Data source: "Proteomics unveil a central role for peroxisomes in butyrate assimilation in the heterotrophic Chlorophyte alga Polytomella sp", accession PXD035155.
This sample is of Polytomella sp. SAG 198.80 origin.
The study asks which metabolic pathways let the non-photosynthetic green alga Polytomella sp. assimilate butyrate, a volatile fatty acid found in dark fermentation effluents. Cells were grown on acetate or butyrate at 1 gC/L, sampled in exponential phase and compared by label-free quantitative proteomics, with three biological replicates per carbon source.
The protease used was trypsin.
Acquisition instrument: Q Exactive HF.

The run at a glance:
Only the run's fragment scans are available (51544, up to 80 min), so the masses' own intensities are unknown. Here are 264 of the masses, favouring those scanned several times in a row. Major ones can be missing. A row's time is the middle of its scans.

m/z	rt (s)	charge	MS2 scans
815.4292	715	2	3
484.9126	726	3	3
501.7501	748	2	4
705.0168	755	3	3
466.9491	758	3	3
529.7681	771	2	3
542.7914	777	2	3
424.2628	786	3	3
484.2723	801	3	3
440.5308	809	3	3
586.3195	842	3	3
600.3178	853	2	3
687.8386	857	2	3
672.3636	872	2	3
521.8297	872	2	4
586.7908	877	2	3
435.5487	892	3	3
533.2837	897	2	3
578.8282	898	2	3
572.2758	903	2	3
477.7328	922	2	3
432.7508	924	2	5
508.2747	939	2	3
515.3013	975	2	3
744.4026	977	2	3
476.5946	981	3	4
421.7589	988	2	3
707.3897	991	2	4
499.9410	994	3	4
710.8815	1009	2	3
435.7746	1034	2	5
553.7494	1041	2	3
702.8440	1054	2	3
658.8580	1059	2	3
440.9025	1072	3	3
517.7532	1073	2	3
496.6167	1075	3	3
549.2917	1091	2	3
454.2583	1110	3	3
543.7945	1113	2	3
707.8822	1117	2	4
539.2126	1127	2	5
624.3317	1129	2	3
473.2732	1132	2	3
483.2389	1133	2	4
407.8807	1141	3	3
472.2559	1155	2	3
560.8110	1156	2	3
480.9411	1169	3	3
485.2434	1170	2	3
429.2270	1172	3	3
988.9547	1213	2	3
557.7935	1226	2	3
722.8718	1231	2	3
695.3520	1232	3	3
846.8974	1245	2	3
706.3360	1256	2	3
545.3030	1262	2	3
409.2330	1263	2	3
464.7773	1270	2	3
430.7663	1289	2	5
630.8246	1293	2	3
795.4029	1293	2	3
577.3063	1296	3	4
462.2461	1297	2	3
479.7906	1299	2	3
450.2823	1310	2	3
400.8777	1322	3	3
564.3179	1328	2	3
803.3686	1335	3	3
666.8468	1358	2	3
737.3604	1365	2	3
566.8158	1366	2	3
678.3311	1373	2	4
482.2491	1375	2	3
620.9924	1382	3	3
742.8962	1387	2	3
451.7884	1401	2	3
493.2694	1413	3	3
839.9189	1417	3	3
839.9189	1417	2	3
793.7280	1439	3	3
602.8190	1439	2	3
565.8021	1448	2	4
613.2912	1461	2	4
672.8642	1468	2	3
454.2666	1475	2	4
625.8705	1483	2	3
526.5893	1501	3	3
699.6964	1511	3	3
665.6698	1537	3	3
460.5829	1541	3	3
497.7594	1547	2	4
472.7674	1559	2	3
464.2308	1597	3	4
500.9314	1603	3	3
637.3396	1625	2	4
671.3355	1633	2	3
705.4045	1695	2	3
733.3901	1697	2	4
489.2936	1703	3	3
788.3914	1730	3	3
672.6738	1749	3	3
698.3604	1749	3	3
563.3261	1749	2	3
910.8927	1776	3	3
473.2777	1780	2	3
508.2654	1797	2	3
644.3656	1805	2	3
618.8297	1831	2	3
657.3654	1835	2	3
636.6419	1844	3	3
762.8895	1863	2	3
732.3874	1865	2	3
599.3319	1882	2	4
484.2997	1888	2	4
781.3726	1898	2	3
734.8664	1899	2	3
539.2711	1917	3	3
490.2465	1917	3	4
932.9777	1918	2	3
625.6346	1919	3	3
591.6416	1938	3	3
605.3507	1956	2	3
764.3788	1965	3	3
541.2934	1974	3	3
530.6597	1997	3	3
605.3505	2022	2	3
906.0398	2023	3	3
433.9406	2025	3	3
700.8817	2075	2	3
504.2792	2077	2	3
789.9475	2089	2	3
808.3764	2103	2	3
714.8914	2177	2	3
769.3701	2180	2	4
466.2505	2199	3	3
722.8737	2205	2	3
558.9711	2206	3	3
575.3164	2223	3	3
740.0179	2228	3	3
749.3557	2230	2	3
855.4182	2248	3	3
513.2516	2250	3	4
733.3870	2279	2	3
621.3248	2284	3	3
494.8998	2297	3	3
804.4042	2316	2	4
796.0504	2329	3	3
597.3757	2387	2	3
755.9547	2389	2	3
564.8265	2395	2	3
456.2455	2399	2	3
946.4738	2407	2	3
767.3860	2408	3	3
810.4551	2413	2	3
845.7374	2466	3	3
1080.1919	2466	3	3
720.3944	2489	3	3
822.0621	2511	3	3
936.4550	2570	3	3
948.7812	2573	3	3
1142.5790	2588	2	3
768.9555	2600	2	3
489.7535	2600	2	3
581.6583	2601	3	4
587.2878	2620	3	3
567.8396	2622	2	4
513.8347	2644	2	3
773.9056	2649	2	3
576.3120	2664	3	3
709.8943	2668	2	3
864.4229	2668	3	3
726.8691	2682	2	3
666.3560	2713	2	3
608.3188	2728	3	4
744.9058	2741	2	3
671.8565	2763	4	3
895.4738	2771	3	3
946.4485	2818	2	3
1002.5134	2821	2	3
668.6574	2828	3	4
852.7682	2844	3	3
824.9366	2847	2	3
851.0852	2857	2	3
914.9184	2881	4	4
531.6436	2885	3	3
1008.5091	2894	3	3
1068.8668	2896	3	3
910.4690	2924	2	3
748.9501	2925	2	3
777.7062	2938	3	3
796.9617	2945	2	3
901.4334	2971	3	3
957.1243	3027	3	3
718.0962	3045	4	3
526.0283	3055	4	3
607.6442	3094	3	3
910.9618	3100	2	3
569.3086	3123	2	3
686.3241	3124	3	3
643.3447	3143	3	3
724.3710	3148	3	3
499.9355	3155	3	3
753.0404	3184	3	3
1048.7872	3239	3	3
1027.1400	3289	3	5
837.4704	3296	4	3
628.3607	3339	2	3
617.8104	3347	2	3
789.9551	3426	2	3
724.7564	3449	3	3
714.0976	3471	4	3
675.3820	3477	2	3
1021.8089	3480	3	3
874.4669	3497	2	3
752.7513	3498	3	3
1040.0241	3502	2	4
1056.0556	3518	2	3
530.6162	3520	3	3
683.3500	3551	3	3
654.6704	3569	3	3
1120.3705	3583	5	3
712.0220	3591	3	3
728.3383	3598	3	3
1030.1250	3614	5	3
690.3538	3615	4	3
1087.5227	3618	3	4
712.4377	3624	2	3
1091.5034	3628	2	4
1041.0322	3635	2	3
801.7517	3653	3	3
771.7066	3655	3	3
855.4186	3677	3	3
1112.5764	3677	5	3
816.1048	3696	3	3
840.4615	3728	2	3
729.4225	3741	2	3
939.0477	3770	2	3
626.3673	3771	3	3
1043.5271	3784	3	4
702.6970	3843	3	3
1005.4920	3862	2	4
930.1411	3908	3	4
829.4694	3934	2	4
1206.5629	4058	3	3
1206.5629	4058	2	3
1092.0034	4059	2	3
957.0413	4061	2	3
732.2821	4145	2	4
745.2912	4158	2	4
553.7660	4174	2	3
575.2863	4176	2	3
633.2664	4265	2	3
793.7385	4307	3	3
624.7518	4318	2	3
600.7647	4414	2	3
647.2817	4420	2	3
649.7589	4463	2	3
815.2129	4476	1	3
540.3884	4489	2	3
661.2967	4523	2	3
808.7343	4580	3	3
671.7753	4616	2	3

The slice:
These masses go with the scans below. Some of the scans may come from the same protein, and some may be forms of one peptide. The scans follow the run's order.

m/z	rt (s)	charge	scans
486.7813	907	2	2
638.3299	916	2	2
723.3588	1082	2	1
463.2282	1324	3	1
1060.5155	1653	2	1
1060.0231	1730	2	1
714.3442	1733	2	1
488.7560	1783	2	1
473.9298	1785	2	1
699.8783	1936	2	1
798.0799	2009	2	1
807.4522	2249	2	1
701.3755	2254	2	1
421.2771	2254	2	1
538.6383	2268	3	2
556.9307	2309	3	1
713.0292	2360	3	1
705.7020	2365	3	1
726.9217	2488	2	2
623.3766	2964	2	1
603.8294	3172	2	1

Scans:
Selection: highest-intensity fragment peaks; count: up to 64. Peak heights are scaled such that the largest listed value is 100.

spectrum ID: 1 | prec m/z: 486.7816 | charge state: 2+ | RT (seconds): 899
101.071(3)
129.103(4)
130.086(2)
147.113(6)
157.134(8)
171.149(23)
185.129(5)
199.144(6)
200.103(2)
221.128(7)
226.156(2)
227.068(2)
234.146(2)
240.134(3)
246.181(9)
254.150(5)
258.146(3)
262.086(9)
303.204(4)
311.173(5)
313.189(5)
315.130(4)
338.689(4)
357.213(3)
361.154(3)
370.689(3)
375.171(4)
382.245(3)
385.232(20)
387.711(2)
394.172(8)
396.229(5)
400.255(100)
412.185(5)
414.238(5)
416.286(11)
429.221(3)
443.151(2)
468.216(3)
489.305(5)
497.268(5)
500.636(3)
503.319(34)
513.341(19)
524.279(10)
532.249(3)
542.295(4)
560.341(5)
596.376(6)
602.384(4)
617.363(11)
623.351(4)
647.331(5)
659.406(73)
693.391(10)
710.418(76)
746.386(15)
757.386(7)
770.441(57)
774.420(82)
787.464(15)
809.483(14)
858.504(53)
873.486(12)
Assigned peaks:
mz,ion
147.11,y1
246.18,y2
303.20,y3
400.26,y4
513.34,y5
774.42,y7
387.71,y7++
873.49,y8
199.14,b2
313.19,b3
129.10,y1-H2O
130.09,y1-NH3
382.25,y4-H2O
596.38,y6-CH4SO
710.42,y7-CH4SO
757.39,y7-NH3
809.48,y8-CH4SO
171.15,a2
254.15,int. PGV
361.15,int. VNM[Oxidation]
375.17,int. NM[Oxidation]L
Top candidate: VVNM[Oxidation]LPGVK (confidence 99%)
Likely interfering peptide: IAQGVSGIVK, 2+, precursor 486.30. Ions: b2 185.13, y4 416.29, y5 503.32, y6 602.38, y7 659.41, y8 787.46, y9 858.50

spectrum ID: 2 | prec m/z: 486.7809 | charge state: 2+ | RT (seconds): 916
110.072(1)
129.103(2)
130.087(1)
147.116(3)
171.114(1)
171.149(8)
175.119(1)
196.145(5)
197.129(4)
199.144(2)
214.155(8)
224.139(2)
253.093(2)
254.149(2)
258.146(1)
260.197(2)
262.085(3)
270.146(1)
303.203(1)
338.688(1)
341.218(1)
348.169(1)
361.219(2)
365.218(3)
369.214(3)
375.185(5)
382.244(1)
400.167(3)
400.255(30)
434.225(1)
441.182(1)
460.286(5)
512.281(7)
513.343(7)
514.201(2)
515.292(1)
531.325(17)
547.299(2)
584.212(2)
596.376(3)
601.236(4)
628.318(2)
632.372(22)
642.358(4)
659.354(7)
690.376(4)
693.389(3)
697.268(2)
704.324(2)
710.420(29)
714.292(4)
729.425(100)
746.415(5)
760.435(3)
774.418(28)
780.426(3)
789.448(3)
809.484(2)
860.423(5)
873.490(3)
The same precursor as scan 1 and at about the same time. Recurring here: that scan's b2, y3, y4, y5, y7 and y8.
Assigned peaks:
mz,ion
303.20,y3
400.26,y4
513.34,y5
774.42,y7
873.49,y8
199.14,b2
129.10,y1-H2O
130.09,y1-NH3
382.24,y4-H2O
596.38,y6-CH4SO
710.42,y7-CH4SO
809.48,y8-CH4SO
171.15,a2
254.15,int. PGV
Top candidate: VVNM[Oxidation]LPGVK (confidence 99%)

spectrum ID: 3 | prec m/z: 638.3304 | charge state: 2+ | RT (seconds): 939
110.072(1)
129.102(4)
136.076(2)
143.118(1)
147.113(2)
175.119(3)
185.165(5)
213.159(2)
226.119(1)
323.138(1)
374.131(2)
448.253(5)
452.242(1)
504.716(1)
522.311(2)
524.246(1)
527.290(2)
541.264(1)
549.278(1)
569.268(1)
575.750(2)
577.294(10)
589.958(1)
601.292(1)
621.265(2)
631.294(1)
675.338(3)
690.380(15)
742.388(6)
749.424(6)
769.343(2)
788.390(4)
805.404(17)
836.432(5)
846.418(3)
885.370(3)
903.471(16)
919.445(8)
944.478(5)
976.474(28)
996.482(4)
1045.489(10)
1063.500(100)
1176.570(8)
Assigned peaks:
mz,ion
175.12,y1
448.25,y4
577.29,y5
690.38,y6
805.40,y7
919.45,y8
976.47,y9
1063.50,y10
1176.57,y11
213.16,b2
1045.49,y10-H2O
185.17,a2
374.13,int. SGND
Top candidate: VLSGNDIESVSR (confidence 99%)

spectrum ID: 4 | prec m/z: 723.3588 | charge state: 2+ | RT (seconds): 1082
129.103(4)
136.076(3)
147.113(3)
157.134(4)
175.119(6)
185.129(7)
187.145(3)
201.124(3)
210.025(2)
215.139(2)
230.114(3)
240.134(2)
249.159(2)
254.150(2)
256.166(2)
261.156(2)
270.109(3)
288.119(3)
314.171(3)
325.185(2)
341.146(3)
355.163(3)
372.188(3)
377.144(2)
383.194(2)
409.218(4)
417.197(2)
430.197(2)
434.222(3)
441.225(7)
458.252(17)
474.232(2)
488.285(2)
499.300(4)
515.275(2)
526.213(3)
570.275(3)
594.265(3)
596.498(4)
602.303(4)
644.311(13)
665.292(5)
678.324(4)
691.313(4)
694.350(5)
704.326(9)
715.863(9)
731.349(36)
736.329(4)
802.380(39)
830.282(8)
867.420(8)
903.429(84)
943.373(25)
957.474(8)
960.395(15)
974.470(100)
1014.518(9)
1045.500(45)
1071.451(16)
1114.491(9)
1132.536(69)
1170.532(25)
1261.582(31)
Assigned peaks:
mz,ion
175.12,y1
458.25,y3
644.31,y5
731.35,y6
903.43,y8
974.47,y9
1045.50,y10
1132.54,y11
1261.58,y12
185.13,b2
314.17,b3
441.23,y3-NH3
570.28,y4-NH3
383.19,b4-H2O
157.13,a2
230.11,int. SAA
270.11,int. AES-H2O
288.12,int. AES
Top candidate: LAESAATASGEPWR (confidence 99%)

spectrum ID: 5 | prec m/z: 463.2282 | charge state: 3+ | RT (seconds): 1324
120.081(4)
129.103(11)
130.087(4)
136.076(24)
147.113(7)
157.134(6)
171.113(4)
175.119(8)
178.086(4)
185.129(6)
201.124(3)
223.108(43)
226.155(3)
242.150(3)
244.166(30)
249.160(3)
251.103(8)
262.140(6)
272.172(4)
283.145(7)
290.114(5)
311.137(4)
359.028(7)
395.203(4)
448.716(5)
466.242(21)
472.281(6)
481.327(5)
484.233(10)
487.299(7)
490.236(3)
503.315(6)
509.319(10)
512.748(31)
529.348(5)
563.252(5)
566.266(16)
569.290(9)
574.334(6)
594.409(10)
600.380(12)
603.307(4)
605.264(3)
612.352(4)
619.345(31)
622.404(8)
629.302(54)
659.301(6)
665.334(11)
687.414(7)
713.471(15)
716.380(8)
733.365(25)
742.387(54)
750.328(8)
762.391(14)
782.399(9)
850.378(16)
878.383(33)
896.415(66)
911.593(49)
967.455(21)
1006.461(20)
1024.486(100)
Assigned peaks:
mz,ion
147.11,y1
733.37,y5
896.42,y6
448.72,y6++
967.46,y7
484.23,y7++
1024.49,y8
512.75,y8++
569.29,y9++
251.10,b2
129.10,y1-H2O
130.09,y1-NH3
1006.46,y8-H2O
223.11,a2
242.15,int. LGA
136.08,Y immonium
Top candidate: SYLGAYDRWEK (confidence 99%)

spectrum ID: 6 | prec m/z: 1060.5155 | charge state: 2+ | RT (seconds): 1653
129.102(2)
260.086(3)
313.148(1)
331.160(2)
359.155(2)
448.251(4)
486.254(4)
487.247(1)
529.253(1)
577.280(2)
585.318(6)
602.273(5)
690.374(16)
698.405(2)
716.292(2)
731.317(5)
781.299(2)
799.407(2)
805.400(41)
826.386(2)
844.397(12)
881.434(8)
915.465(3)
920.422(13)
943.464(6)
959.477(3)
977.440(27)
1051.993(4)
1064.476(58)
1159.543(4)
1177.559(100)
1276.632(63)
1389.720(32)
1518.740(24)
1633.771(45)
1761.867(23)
Against scan 3, this peptide measures about 844.37 Da heavier. The peaks in common include that scan's y4, y6 and y7.
Assigned peaks:
mz,ion
448.25,y4
577.28,y5
690.37,y6
805.40,y7
920.42,y8
977.44,y9
1064.48,y10
1177.56,y11
1276.63,y12
1389.72,y13
1518.74,y14
1633.77,y15
1761.87,y16
881.43,y16++
959.48,y18++
260.09,b3
359.16,b4
487.25,b5
602.27,b6
731.32,b7
844.40,b8
943.46,b9
1159.54,y11-H2O
826.39,b8-H2O
331.16,a4
915.47,a9
1051.99,parent-NH3++
486.25,int. KDEL
Top candidate: SDGVKDELVLSGN[Deamidated]DIESVSR (confidence 99%)

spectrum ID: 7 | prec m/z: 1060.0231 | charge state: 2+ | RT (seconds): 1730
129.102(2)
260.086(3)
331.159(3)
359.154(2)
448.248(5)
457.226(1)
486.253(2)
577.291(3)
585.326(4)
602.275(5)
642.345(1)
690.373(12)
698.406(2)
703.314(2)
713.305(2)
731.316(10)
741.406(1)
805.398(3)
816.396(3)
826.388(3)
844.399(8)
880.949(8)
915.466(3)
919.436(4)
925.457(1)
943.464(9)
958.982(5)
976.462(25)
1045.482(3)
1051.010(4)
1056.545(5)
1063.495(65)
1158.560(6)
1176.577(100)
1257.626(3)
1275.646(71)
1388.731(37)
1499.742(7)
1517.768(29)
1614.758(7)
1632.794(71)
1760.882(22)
Against scan 6, the neutral mass is about 0.98 Da lighter. The peaks in common include scan 6's b6, b7, b8, b9, y4, y5, y6 and y7. Shifted by that mass: that scan's y8 to 919.44, y9 to 976.46, y10 to 1063.50, y11 to 1176.58, y12 to 1275.65.
Assigned peaks:
mz,ion
448.25,y4
577.29,y5
690.37,y6
805.40,y7
919.44,y8
976.46,y9
1063.50,y10
1176.58,y11
1275.65,y12
1388.73,y13
1517.77,y14
1632.79,y15
1760.88,y16
880.95,y16++
260.09,b3
359.15,b4
602.28,b6
731.32,b7
844.40,b8
943.46,b9
1056.55,b10
1045.48,y10-H2O
1158.56,y11-H2O
1257.63,y12-H2O
713.31,b7-H2O
826.39,b8-H2O
925.46,b9-H2O
331.16,a4
915.47,a9
1051.01,parent-H2O++
457.23,int. DELV
486.25,int. KDEL
Top candidate: SDGVKDELVLSGNDIESVSR (confidence 99%)

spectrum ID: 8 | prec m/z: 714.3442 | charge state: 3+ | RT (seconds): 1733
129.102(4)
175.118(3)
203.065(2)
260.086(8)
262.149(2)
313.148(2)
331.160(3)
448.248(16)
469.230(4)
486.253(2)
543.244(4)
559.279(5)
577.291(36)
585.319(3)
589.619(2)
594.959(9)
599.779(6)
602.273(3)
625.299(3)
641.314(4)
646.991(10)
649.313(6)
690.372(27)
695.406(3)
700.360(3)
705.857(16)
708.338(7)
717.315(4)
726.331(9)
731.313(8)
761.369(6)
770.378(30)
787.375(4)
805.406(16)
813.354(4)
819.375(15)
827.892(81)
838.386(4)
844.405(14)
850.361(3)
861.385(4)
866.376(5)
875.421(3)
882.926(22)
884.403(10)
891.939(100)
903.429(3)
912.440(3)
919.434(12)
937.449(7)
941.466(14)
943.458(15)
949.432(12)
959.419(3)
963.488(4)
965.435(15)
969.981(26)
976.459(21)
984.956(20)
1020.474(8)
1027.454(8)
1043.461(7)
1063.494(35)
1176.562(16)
Assigned peaks: none
Top candidate: none found

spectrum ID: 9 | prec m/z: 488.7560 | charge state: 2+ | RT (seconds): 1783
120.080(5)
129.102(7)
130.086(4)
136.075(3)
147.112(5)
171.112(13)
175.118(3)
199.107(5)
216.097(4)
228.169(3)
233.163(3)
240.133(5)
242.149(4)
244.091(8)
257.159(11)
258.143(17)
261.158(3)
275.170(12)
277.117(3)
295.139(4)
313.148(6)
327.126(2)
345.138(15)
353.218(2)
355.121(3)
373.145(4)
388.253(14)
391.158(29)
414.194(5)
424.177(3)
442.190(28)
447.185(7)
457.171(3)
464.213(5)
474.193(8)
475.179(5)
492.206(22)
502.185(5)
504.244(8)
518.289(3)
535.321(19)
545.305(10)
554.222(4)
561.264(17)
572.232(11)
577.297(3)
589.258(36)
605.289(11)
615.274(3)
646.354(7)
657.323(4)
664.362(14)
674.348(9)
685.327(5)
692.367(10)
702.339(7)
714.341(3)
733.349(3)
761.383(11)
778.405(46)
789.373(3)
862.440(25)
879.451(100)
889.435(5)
Assigned peaks: none
Top candidate: unassigned

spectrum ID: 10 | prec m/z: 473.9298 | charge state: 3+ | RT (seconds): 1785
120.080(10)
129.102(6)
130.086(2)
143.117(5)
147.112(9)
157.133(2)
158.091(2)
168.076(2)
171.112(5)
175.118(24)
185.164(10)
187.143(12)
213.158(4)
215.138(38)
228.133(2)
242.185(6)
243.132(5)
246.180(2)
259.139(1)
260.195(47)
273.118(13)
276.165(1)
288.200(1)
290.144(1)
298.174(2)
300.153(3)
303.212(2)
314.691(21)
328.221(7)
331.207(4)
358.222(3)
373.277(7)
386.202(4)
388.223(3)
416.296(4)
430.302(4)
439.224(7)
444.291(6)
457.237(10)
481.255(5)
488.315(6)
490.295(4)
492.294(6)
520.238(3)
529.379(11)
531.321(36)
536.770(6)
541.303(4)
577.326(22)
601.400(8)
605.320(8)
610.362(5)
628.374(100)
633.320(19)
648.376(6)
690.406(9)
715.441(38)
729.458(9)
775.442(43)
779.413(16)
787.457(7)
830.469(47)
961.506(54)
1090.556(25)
Assigned peaks:
mz,ion
175.12,y1
276.17,y2
490.30,y4
577.33,y5
690.41,y6
787.46,y7
520.24,b4
633.32,b5
158.09,y1-NH3
259.14,y2-NH3
457.24,b8-NH3++
120.08,F immonium
Top candidate: KFDEIPLSTITR (confidence 90%)

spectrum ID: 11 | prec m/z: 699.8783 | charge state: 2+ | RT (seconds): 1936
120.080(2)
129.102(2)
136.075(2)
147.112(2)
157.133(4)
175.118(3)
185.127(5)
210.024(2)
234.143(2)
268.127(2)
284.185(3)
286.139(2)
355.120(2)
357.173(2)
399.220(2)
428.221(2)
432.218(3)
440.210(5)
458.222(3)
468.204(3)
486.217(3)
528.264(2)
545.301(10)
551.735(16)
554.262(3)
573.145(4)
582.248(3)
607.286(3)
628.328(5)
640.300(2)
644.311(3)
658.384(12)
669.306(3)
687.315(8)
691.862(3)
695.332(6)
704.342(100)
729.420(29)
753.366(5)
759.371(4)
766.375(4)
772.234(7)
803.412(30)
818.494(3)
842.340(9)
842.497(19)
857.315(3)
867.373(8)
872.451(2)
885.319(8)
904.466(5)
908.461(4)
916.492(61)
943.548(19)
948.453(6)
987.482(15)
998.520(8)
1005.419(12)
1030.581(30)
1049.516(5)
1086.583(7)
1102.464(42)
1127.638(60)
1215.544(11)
Assigned peaks:
mz,ion
175.12,y1
432.22,y3
545.30,y4
658.38,y5
729.42,y6
842.50,y7
943.55,y8
1030.58,y9
1127.64,y10
268.13,int. PST-H2O
286.14,int. PST
357.17,int. APST
399.22,int. PSTL
Top candidate: EAAPSTLALLQER (confidence 99%)

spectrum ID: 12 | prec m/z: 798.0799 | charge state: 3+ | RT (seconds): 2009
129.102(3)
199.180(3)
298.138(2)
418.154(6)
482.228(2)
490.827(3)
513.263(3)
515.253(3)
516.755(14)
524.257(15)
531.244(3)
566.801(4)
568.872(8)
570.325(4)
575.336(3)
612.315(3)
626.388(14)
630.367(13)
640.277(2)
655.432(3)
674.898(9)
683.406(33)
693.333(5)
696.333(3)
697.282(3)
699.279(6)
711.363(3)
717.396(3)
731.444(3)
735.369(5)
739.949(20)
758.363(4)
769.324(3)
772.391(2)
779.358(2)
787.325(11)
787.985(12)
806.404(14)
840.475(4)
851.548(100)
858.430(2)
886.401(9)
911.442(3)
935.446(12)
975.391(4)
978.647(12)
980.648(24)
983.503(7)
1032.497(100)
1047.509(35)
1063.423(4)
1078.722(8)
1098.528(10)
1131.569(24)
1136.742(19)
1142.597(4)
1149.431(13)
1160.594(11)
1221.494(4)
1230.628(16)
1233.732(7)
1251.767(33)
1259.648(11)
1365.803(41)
Assigned peaks:
mz,ion
575.34,y5
735.37,y6
806.40,y7
935.45,y8
1032.50,y9
516.76,y9++
1131.57,y10
1230.63,y11
630.37,b5
717.40,b6
1047.51,b9
524.26,b9++
1160.59,b10
1259.65,b11
129.10,y1-H2O
515.25,b9-H2O++
298.14,int. PEA
418.15,int. SSQD
Top candidate: M[Oxidation]KQLISSQDIVVPEAC[Carbamidomethyl]SIEVK isolated at M+2 (confidence 99%)

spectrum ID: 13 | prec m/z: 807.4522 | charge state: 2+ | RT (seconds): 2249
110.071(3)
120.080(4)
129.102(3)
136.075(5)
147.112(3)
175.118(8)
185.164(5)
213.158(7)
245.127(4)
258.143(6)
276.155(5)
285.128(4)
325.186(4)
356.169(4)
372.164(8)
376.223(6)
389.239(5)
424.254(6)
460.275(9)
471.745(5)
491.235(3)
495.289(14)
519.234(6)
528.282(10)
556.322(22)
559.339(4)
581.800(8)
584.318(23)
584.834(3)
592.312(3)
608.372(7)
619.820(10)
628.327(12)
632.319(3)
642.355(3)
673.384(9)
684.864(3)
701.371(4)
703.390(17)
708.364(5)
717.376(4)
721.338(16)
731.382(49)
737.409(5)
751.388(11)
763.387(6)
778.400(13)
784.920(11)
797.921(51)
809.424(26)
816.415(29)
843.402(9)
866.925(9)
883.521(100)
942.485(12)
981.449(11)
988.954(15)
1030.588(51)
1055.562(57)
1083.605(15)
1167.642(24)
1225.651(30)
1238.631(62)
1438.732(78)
Assigned peaks:
mz,ion
147.11,y1
276.16,y2
389.24,y3
460.28,y4
559.34,y5
673.38,y6
883.52,y8
1030.59,y9
1167.64,y10
701.37,y12++
213.16,b2
376.22,b3
584.32,b5
731.38,b6
1055.56,b9
528.28,b9++
1225.65,b11
129.10,y1-H2O
258.14,y2-H2O
185.16,a2
556.32,a5
703.39,a6
245.13,int. FP
325.19,int. PIN
356.17,int. AHF
372.16,int. YAH
424.25,int. PINV
495.29,int. PINVA
519.23,int. YAHF
608.37,int. PINVAI
110.07,H immonium
120.08,F immonium
136.08,Y immonium
Top candidate: LVYAHFPINVAIEK (confidence 99%)

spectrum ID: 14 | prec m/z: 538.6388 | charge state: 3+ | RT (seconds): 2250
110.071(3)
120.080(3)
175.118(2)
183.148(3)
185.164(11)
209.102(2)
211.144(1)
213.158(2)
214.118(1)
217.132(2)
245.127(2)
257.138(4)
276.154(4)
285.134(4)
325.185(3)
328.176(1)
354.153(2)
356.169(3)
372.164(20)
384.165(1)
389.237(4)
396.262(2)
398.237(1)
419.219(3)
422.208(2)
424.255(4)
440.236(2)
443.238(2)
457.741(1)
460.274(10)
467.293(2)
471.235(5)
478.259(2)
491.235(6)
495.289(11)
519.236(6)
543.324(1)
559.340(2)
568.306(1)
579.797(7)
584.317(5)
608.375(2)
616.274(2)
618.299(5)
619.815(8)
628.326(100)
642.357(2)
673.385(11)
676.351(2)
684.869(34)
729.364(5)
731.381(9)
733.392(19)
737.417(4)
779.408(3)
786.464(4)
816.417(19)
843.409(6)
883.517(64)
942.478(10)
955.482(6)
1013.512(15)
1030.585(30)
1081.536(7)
The same neutral mass as scan 13, in a different charge state and at about the same time. The peaks in common include scan 13's b6, y2, y3, y4, y5, y6, y8 and y9.
Assigned peaks:
mz,ion
276.15,y2
389.24,y3
460.27,y4
559.34,y5
673.39,y6
786.46,y7
883.52,y8
1030.59,y9
213.16,b2
584.32,b5
731.38,b6
185.16,a2
325.19,int. PIN
356.17,int. AHF
372.16,int. YAH
398.24,int. INVA
424.26,int. PINV
495.29,int. PINVA
608.38,int. PINVAI
110.07,H immonium
120.08,F immonium
Top candidate: LVYAHFPINVAIEK (confidence 99%)

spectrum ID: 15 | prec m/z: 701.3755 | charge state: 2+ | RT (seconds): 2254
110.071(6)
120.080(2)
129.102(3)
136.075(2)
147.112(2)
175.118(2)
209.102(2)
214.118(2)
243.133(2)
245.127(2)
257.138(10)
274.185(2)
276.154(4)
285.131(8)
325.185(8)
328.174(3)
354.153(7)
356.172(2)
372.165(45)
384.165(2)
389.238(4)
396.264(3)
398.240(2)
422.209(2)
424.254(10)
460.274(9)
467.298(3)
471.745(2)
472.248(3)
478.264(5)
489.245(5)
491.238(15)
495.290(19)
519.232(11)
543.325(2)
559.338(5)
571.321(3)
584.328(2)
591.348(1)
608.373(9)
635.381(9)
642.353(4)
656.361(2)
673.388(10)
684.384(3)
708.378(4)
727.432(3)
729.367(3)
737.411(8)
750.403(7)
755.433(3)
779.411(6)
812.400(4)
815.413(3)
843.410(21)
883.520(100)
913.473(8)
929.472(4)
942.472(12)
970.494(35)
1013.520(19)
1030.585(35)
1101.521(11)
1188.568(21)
Against scan 13, this peptide measures about 212.15 Da lighter. Shared peaks include scan 13's y1, y2, y3, y4, y5, y6, y8 and y9. Moved by the same mass, divided by the ion's charge: scan 13's b5 to 372.17 (b3 here), b6 to 519.23 (b4 here), b9 to 843.41 (b7 here), b9++ to 422.21 (b7++ here), b11 to 1013.52 (b9 here).
Assigned peaks:
mz,ion
147.11,y1
276.15,y2
389.24,y3
460.27,y4
559.34,y5
673.39,y6
883.52,y8
1030.59,y9
584.33,y10++
372.17,b3
519.23,b4
729.37,b6
843.41,b7
422.21,b7++
942.47,b8
471.75,b8++
1013.52,b9
129.10,y1-H2O
656.36,y6-NH3
354.15,b3-H2O
491.24,a4
815.41,a7
209.10,int. AH
214.12,int. NV
243.13,int. IE
245.13,int. FP
257.14,int. HF-CO
285.13,int. HF
325.19,int. PIN
356.17,int. AHF
398.24,int. INVA
424.25,int. PINV
495.29,int. PINVA
608.37,int. PINVAI
110.07,H immonium
120.08,F immonium
136.08,Y immonium
Top candidate: YAHFPINVAIEK (confidence 99%)

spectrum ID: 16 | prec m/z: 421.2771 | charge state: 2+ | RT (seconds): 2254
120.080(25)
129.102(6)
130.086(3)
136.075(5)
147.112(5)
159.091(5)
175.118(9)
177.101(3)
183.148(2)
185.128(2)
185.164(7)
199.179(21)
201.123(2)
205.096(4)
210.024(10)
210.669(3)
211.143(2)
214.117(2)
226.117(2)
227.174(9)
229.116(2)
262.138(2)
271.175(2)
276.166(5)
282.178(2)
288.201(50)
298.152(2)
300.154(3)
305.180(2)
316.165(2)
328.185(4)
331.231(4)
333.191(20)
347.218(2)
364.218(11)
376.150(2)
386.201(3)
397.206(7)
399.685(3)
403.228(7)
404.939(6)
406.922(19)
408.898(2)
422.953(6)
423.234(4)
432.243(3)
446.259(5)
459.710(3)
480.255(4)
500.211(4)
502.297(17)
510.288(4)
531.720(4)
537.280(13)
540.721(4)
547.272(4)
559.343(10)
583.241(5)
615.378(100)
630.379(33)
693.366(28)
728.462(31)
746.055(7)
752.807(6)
Assigned peaks:
mz,ion
175.12,y1
288.20,y2
403.23,y3
502.30,y4
615.38,y5
728.46,y6
227.17,b2
271.18,y2-NH3
386.20,y3-NH3
199.18,a2
201.12,int. DL-CO
229.12,int. DL
328.19,int. LVD
Top candidate: LLLVDLR (confidence 99%)

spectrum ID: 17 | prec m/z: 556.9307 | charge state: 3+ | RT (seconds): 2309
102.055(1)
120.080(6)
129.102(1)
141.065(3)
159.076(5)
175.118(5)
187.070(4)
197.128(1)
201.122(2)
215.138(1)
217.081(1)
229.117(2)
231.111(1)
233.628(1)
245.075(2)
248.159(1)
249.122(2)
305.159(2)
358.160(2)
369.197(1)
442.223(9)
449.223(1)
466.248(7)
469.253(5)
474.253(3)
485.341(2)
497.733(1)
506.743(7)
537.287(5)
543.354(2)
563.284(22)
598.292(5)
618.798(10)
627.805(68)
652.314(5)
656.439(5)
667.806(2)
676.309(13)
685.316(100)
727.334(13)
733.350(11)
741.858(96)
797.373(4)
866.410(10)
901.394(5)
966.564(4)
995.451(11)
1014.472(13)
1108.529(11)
Assigned peaks: none
Top candidate: unidentified

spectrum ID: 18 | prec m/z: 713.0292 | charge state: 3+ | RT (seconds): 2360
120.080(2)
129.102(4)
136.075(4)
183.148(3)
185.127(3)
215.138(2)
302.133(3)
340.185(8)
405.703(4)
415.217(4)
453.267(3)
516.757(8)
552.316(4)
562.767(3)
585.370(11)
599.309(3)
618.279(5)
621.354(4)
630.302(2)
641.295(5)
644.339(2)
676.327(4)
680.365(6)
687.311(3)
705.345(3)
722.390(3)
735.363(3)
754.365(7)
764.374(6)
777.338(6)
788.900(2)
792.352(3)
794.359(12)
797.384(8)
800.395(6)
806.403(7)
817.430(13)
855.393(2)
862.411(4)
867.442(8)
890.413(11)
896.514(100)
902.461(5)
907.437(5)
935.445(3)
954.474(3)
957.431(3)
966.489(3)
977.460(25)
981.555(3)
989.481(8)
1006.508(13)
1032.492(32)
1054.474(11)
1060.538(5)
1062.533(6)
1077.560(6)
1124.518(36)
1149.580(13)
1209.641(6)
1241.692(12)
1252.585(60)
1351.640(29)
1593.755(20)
Assigned peaks:
mz,ion
735.36,y6
806.40,y7
935.45,y8
1032.49,y9
516.76,y9++
794.36,b7
907.44,b8
1006.51,b9
129.10,y1-H2O
777.34,b7-NH3
890.41,b8-NH3
989.48,b9-NH3
Top candidate: QLISSQDIVVPEAC[Carbamidomethyl]SIEVK with a sodium ion in place of a proton (+21.982 Da) (unlocalised) (confidence 40%); or another sequence or form (confidence 60%)

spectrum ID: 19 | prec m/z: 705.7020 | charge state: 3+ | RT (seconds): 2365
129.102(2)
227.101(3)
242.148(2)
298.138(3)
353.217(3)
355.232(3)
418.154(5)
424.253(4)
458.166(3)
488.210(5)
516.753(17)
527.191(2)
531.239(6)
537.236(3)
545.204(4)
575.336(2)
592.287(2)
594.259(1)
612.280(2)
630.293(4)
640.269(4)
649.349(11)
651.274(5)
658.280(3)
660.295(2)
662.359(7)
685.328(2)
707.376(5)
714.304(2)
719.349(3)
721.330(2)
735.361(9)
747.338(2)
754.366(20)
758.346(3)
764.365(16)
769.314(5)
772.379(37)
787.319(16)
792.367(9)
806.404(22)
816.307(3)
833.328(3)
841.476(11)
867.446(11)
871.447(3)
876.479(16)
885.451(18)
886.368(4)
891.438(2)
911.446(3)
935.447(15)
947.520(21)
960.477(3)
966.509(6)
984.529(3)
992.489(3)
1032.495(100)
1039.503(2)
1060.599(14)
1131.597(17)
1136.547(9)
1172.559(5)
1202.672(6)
Assigned peaks:
mz,ion
575.34,y5
735.36,y6
806.40,y7
935.45,y8
1032.50,y9
516.75,y9++
242.15,b2
355.23,b3
772.38,b7
984.53,b9
129.10,y1-H2O
424.25,b4-H2O
754.37,b7-H2O
867.45,b8-H2O
227.10,int. PE
298.14,int. PEA
418.15,int. SSQD
458.17,int. PEAC[Carbamidomethyl]
658.28,int. PEAC[Carbamidomethyl]SI
Top candidate: QLISSQDIVVPEAC[Carbamidomethyl]SIEVK (confidence 99%)
Likely interfering peptide: RNDDDEAKEEMYSFVTVAEDQTTK, 4+, precursor 706.06. Ions: y5 592.29, y6 721.33, y7 792.37, b7 816.31, y8 891.44, y9 992.49

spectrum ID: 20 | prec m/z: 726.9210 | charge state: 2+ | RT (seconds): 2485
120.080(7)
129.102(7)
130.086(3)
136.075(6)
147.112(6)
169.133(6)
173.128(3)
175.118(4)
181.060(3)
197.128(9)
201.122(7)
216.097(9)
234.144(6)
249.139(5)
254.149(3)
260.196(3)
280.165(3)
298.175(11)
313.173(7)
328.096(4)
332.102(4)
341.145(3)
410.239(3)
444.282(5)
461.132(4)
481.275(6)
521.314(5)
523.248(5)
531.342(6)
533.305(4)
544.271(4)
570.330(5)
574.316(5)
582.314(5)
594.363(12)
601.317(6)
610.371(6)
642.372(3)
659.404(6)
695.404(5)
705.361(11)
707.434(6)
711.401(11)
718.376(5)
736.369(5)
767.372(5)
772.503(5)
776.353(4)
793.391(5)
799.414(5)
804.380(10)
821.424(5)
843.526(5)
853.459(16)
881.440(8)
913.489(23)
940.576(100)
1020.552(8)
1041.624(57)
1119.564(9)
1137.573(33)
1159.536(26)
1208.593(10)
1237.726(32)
Assigned peaks:
mz,ion
147.11,y1
234.14,y2
531.34,y5
659.40,y6
843.53,y8
940.58,y9
1041.62,y10
521.31,y10++
216.10,b2
129.10,y1-H2O
130.09,y1-NH3
642.37,y6-NH3
610.37,y12-H2O++
280.17,int. PVT-H2O
298.18,int. PVT
410.24,int. PALQ
481.28,int. PALQA
Top candidate: SQPVTPALQALLSK (confidence 99%)

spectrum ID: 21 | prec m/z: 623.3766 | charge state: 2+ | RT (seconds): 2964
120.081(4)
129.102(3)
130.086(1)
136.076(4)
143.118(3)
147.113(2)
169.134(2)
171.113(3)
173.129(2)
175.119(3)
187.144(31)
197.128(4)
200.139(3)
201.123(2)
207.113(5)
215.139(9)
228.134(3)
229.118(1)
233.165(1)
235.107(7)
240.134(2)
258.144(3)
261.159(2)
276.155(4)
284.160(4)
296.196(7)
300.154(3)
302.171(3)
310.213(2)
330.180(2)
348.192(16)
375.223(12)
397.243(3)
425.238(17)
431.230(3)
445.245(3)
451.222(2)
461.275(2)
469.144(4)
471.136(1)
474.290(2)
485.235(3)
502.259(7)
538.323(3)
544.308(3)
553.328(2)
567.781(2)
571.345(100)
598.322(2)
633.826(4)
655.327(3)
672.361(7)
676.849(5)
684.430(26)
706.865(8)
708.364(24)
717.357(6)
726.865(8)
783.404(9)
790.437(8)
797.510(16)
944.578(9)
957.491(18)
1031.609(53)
Assigned peaks:
mz,ion
147.11,y1
276.16,y2
375.22,y3
474.29,y4
571.35,y5
684.43,y6
797.51,y7
944.58,y8
1031.61,y9
215.14,b2
302.17,b3
129.10,y1-H2O
130.09,y1-NH3
258.14,y2-H2O
553.33,y5-H2O
197.13,b2-H2O
284.16,b3-H2O
431.23,b4-H2O
544.31,b5-H2O
187.14,a2
173.13,int. LS-CO
201.12,int. LS
207.11,int. SF-CO
229.12,int. VE
233.17,int. FL-CO
235.11,int. SF
261.16,int. FL
296.20,int. PVV
310.21,int. IPV
330.18,int. LSF-H2O
348.19,int. LSF
425.24,int. PVVE
461.28,int. LSFL
120.08,F immonium
Top candidate: TLSFLIPVVEK (confidence 99%)

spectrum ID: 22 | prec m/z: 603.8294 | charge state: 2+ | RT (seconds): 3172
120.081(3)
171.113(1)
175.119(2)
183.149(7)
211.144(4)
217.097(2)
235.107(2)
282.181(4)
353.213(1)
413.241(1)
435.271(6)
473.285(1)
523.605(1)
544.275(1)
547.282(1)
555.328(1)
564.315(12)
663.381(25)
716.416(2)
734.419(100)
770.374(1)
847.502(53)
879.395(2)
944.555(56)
Assigned peaks:
mz,ion
175.12,y1
435.27,y3
564.32,y4
663.38,y5
734.42,y6
847.50,y7
944.56,y8
544.28,b5
547.28,y4-NH3
235.11,a2
171.11,int. AV
183.15,int. PL-CO
211.14,int. PL
282.18,int. PLA
413.24,int. LAVE
120.08,F immonium
Top candidate: FDPLAVELFR (confidence 99%)

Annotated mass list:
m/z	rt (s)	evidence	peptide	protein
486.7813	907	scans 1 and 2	VVNM[Oxidation]LPGVK	Large ribosomal subunit protein uL6 alpha-beta domain-containing protein (A0A6U0XEJ6)
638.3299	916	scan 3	VLSGNDIESVSR	Large ribosomal subunit protein uL6 alpha-beta domain-containing protein (A0A6U0XEJ6)
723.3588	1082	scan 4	LAESAATASGEPWR	AB hydrolase-1 domain-containing protein (A0A7S0YI64)
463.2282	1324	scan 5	SYLGAYDRWEK	Glycerol-3-phosphate acyltransferase, chloroplastic (A0A7S0YPF3)
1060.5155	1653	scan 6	SDGVKDELVLSGN[Deamidated]DIESVSR	Large ribosomal subunit protein uL6 alpha-beta domain-containing protein (A0A6U0XEJ6)
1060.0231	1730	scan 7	SDGVKDELVLSGNDIESVSR	Large ribosomal subunit protein uL6 alpha-beta domain-containing protein (A0A6U0XEJ6)
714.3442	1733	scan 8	unknown	-
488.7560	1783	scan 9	unknown	-
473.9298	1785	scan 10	KFDEIPLSTITR	ATP-dependent RNA helicase (A0A7S0V261)
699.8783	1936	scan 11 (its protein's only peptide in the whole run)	EAAPSTLALLQER	Dynamin-type G domain-containing protein (A0A7S0YQH6) (rests on one peptide)
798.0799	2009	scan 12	M[Oxidation]KQLISSQDIVVPEAC[Carbamidomethyl]SIEVK isolated at M+2	Large ribosomal subunit protein uL6 alpha-beta domain-containing protein (A0A6U0XEJ6)
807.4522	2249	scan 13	LVYAHFPINVAIEK	Large ribosomal subunit protein uL6 alpha-beta domain-containing protein (A0A6U0XEJ6)
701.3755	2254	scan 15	YAHFPINVAIEK	Large ribosomal subunit protein uL6 alpha-beta domain-containing protein (A0A6U0XEJ6)
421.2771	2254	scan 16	LLLVDLR	AB hydrolase-1 domain-containing protein (A0A7S0YI64)
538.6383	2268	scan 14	LVYAHFPINVAIEK	Large ribosomal subunit protein uL6 alpha-beta domain-containing protein (A0A6U0XEJ6)
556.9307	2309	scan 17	unknown	-
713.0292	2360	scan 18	QLISSQDIVVPEAC[Carbamidomethyl]SIEVK plus a sodium ion in place of a proton (+21.982 Da), site not determined (only a guess)	Large ribosomal subunit protein uL6 alpha-beta domain-containing protein (A0A6U0XEJ6), if the peptide is right
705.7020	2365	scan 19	QLISSQDIVVPEAC[Carbamidomethyl]SIEVK	Large ribosomal subunit protein uL6 alpha-beta domain-containing protein (A0A6U0XEJ6)
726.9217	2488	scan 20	SQPVTPALQALLSK	ATP-dependent RNA helicase (A0A7S0V261)
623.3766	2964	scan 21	TLSFLIPVVEK	ATP-dependent RNA helicase (A0A7S0V261)
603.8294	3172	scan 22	FDPLAVELFR	Glycerol-3-phosphate acyltransferase, chloroplastic (A0A7S0YPF3)

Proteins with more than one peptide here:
- Scans 1, 2, 3, 6, 7, 12, 13, 14, 15 and 19: 7 peptides of Large ribosomal subunit protein uL6 alpha-beta domain-containing protein (PPAR00522_LOCUS15896, A0A6U0XEJ6, Polytomella parva). These scans cover residues 1-21, 95-108, 126-134 and 138-157 of its 190 residues. Scan 18 may belong here too.
- Scans 4 and 16: 2 peptides of AB hydrolase-1 domain-containing protein (PPAR00522_LOCUS13068, A0A7S0YI64, Polytomella parva). These scans cover residues 88-108 of its 502 residues.
- Scans 5 and 22: 2 peptides of Glycerol-3-phosphate acyltransferase, chloroplastic (PPAR00522_LOCUS18372, A0A7S0YPF3, Polytomella parva). These scans cover residues 163-173 and 300-309 of its 428 residues.
- Scans 10, 20 and 21: 3 peptides of ATP-dependent RNA helicase (PPAR00522_LOCUS11585, A0A7S0V261, Polytomella parva). These scans cover residues 67-78, 117-127 and 445-458 of its 561 residues.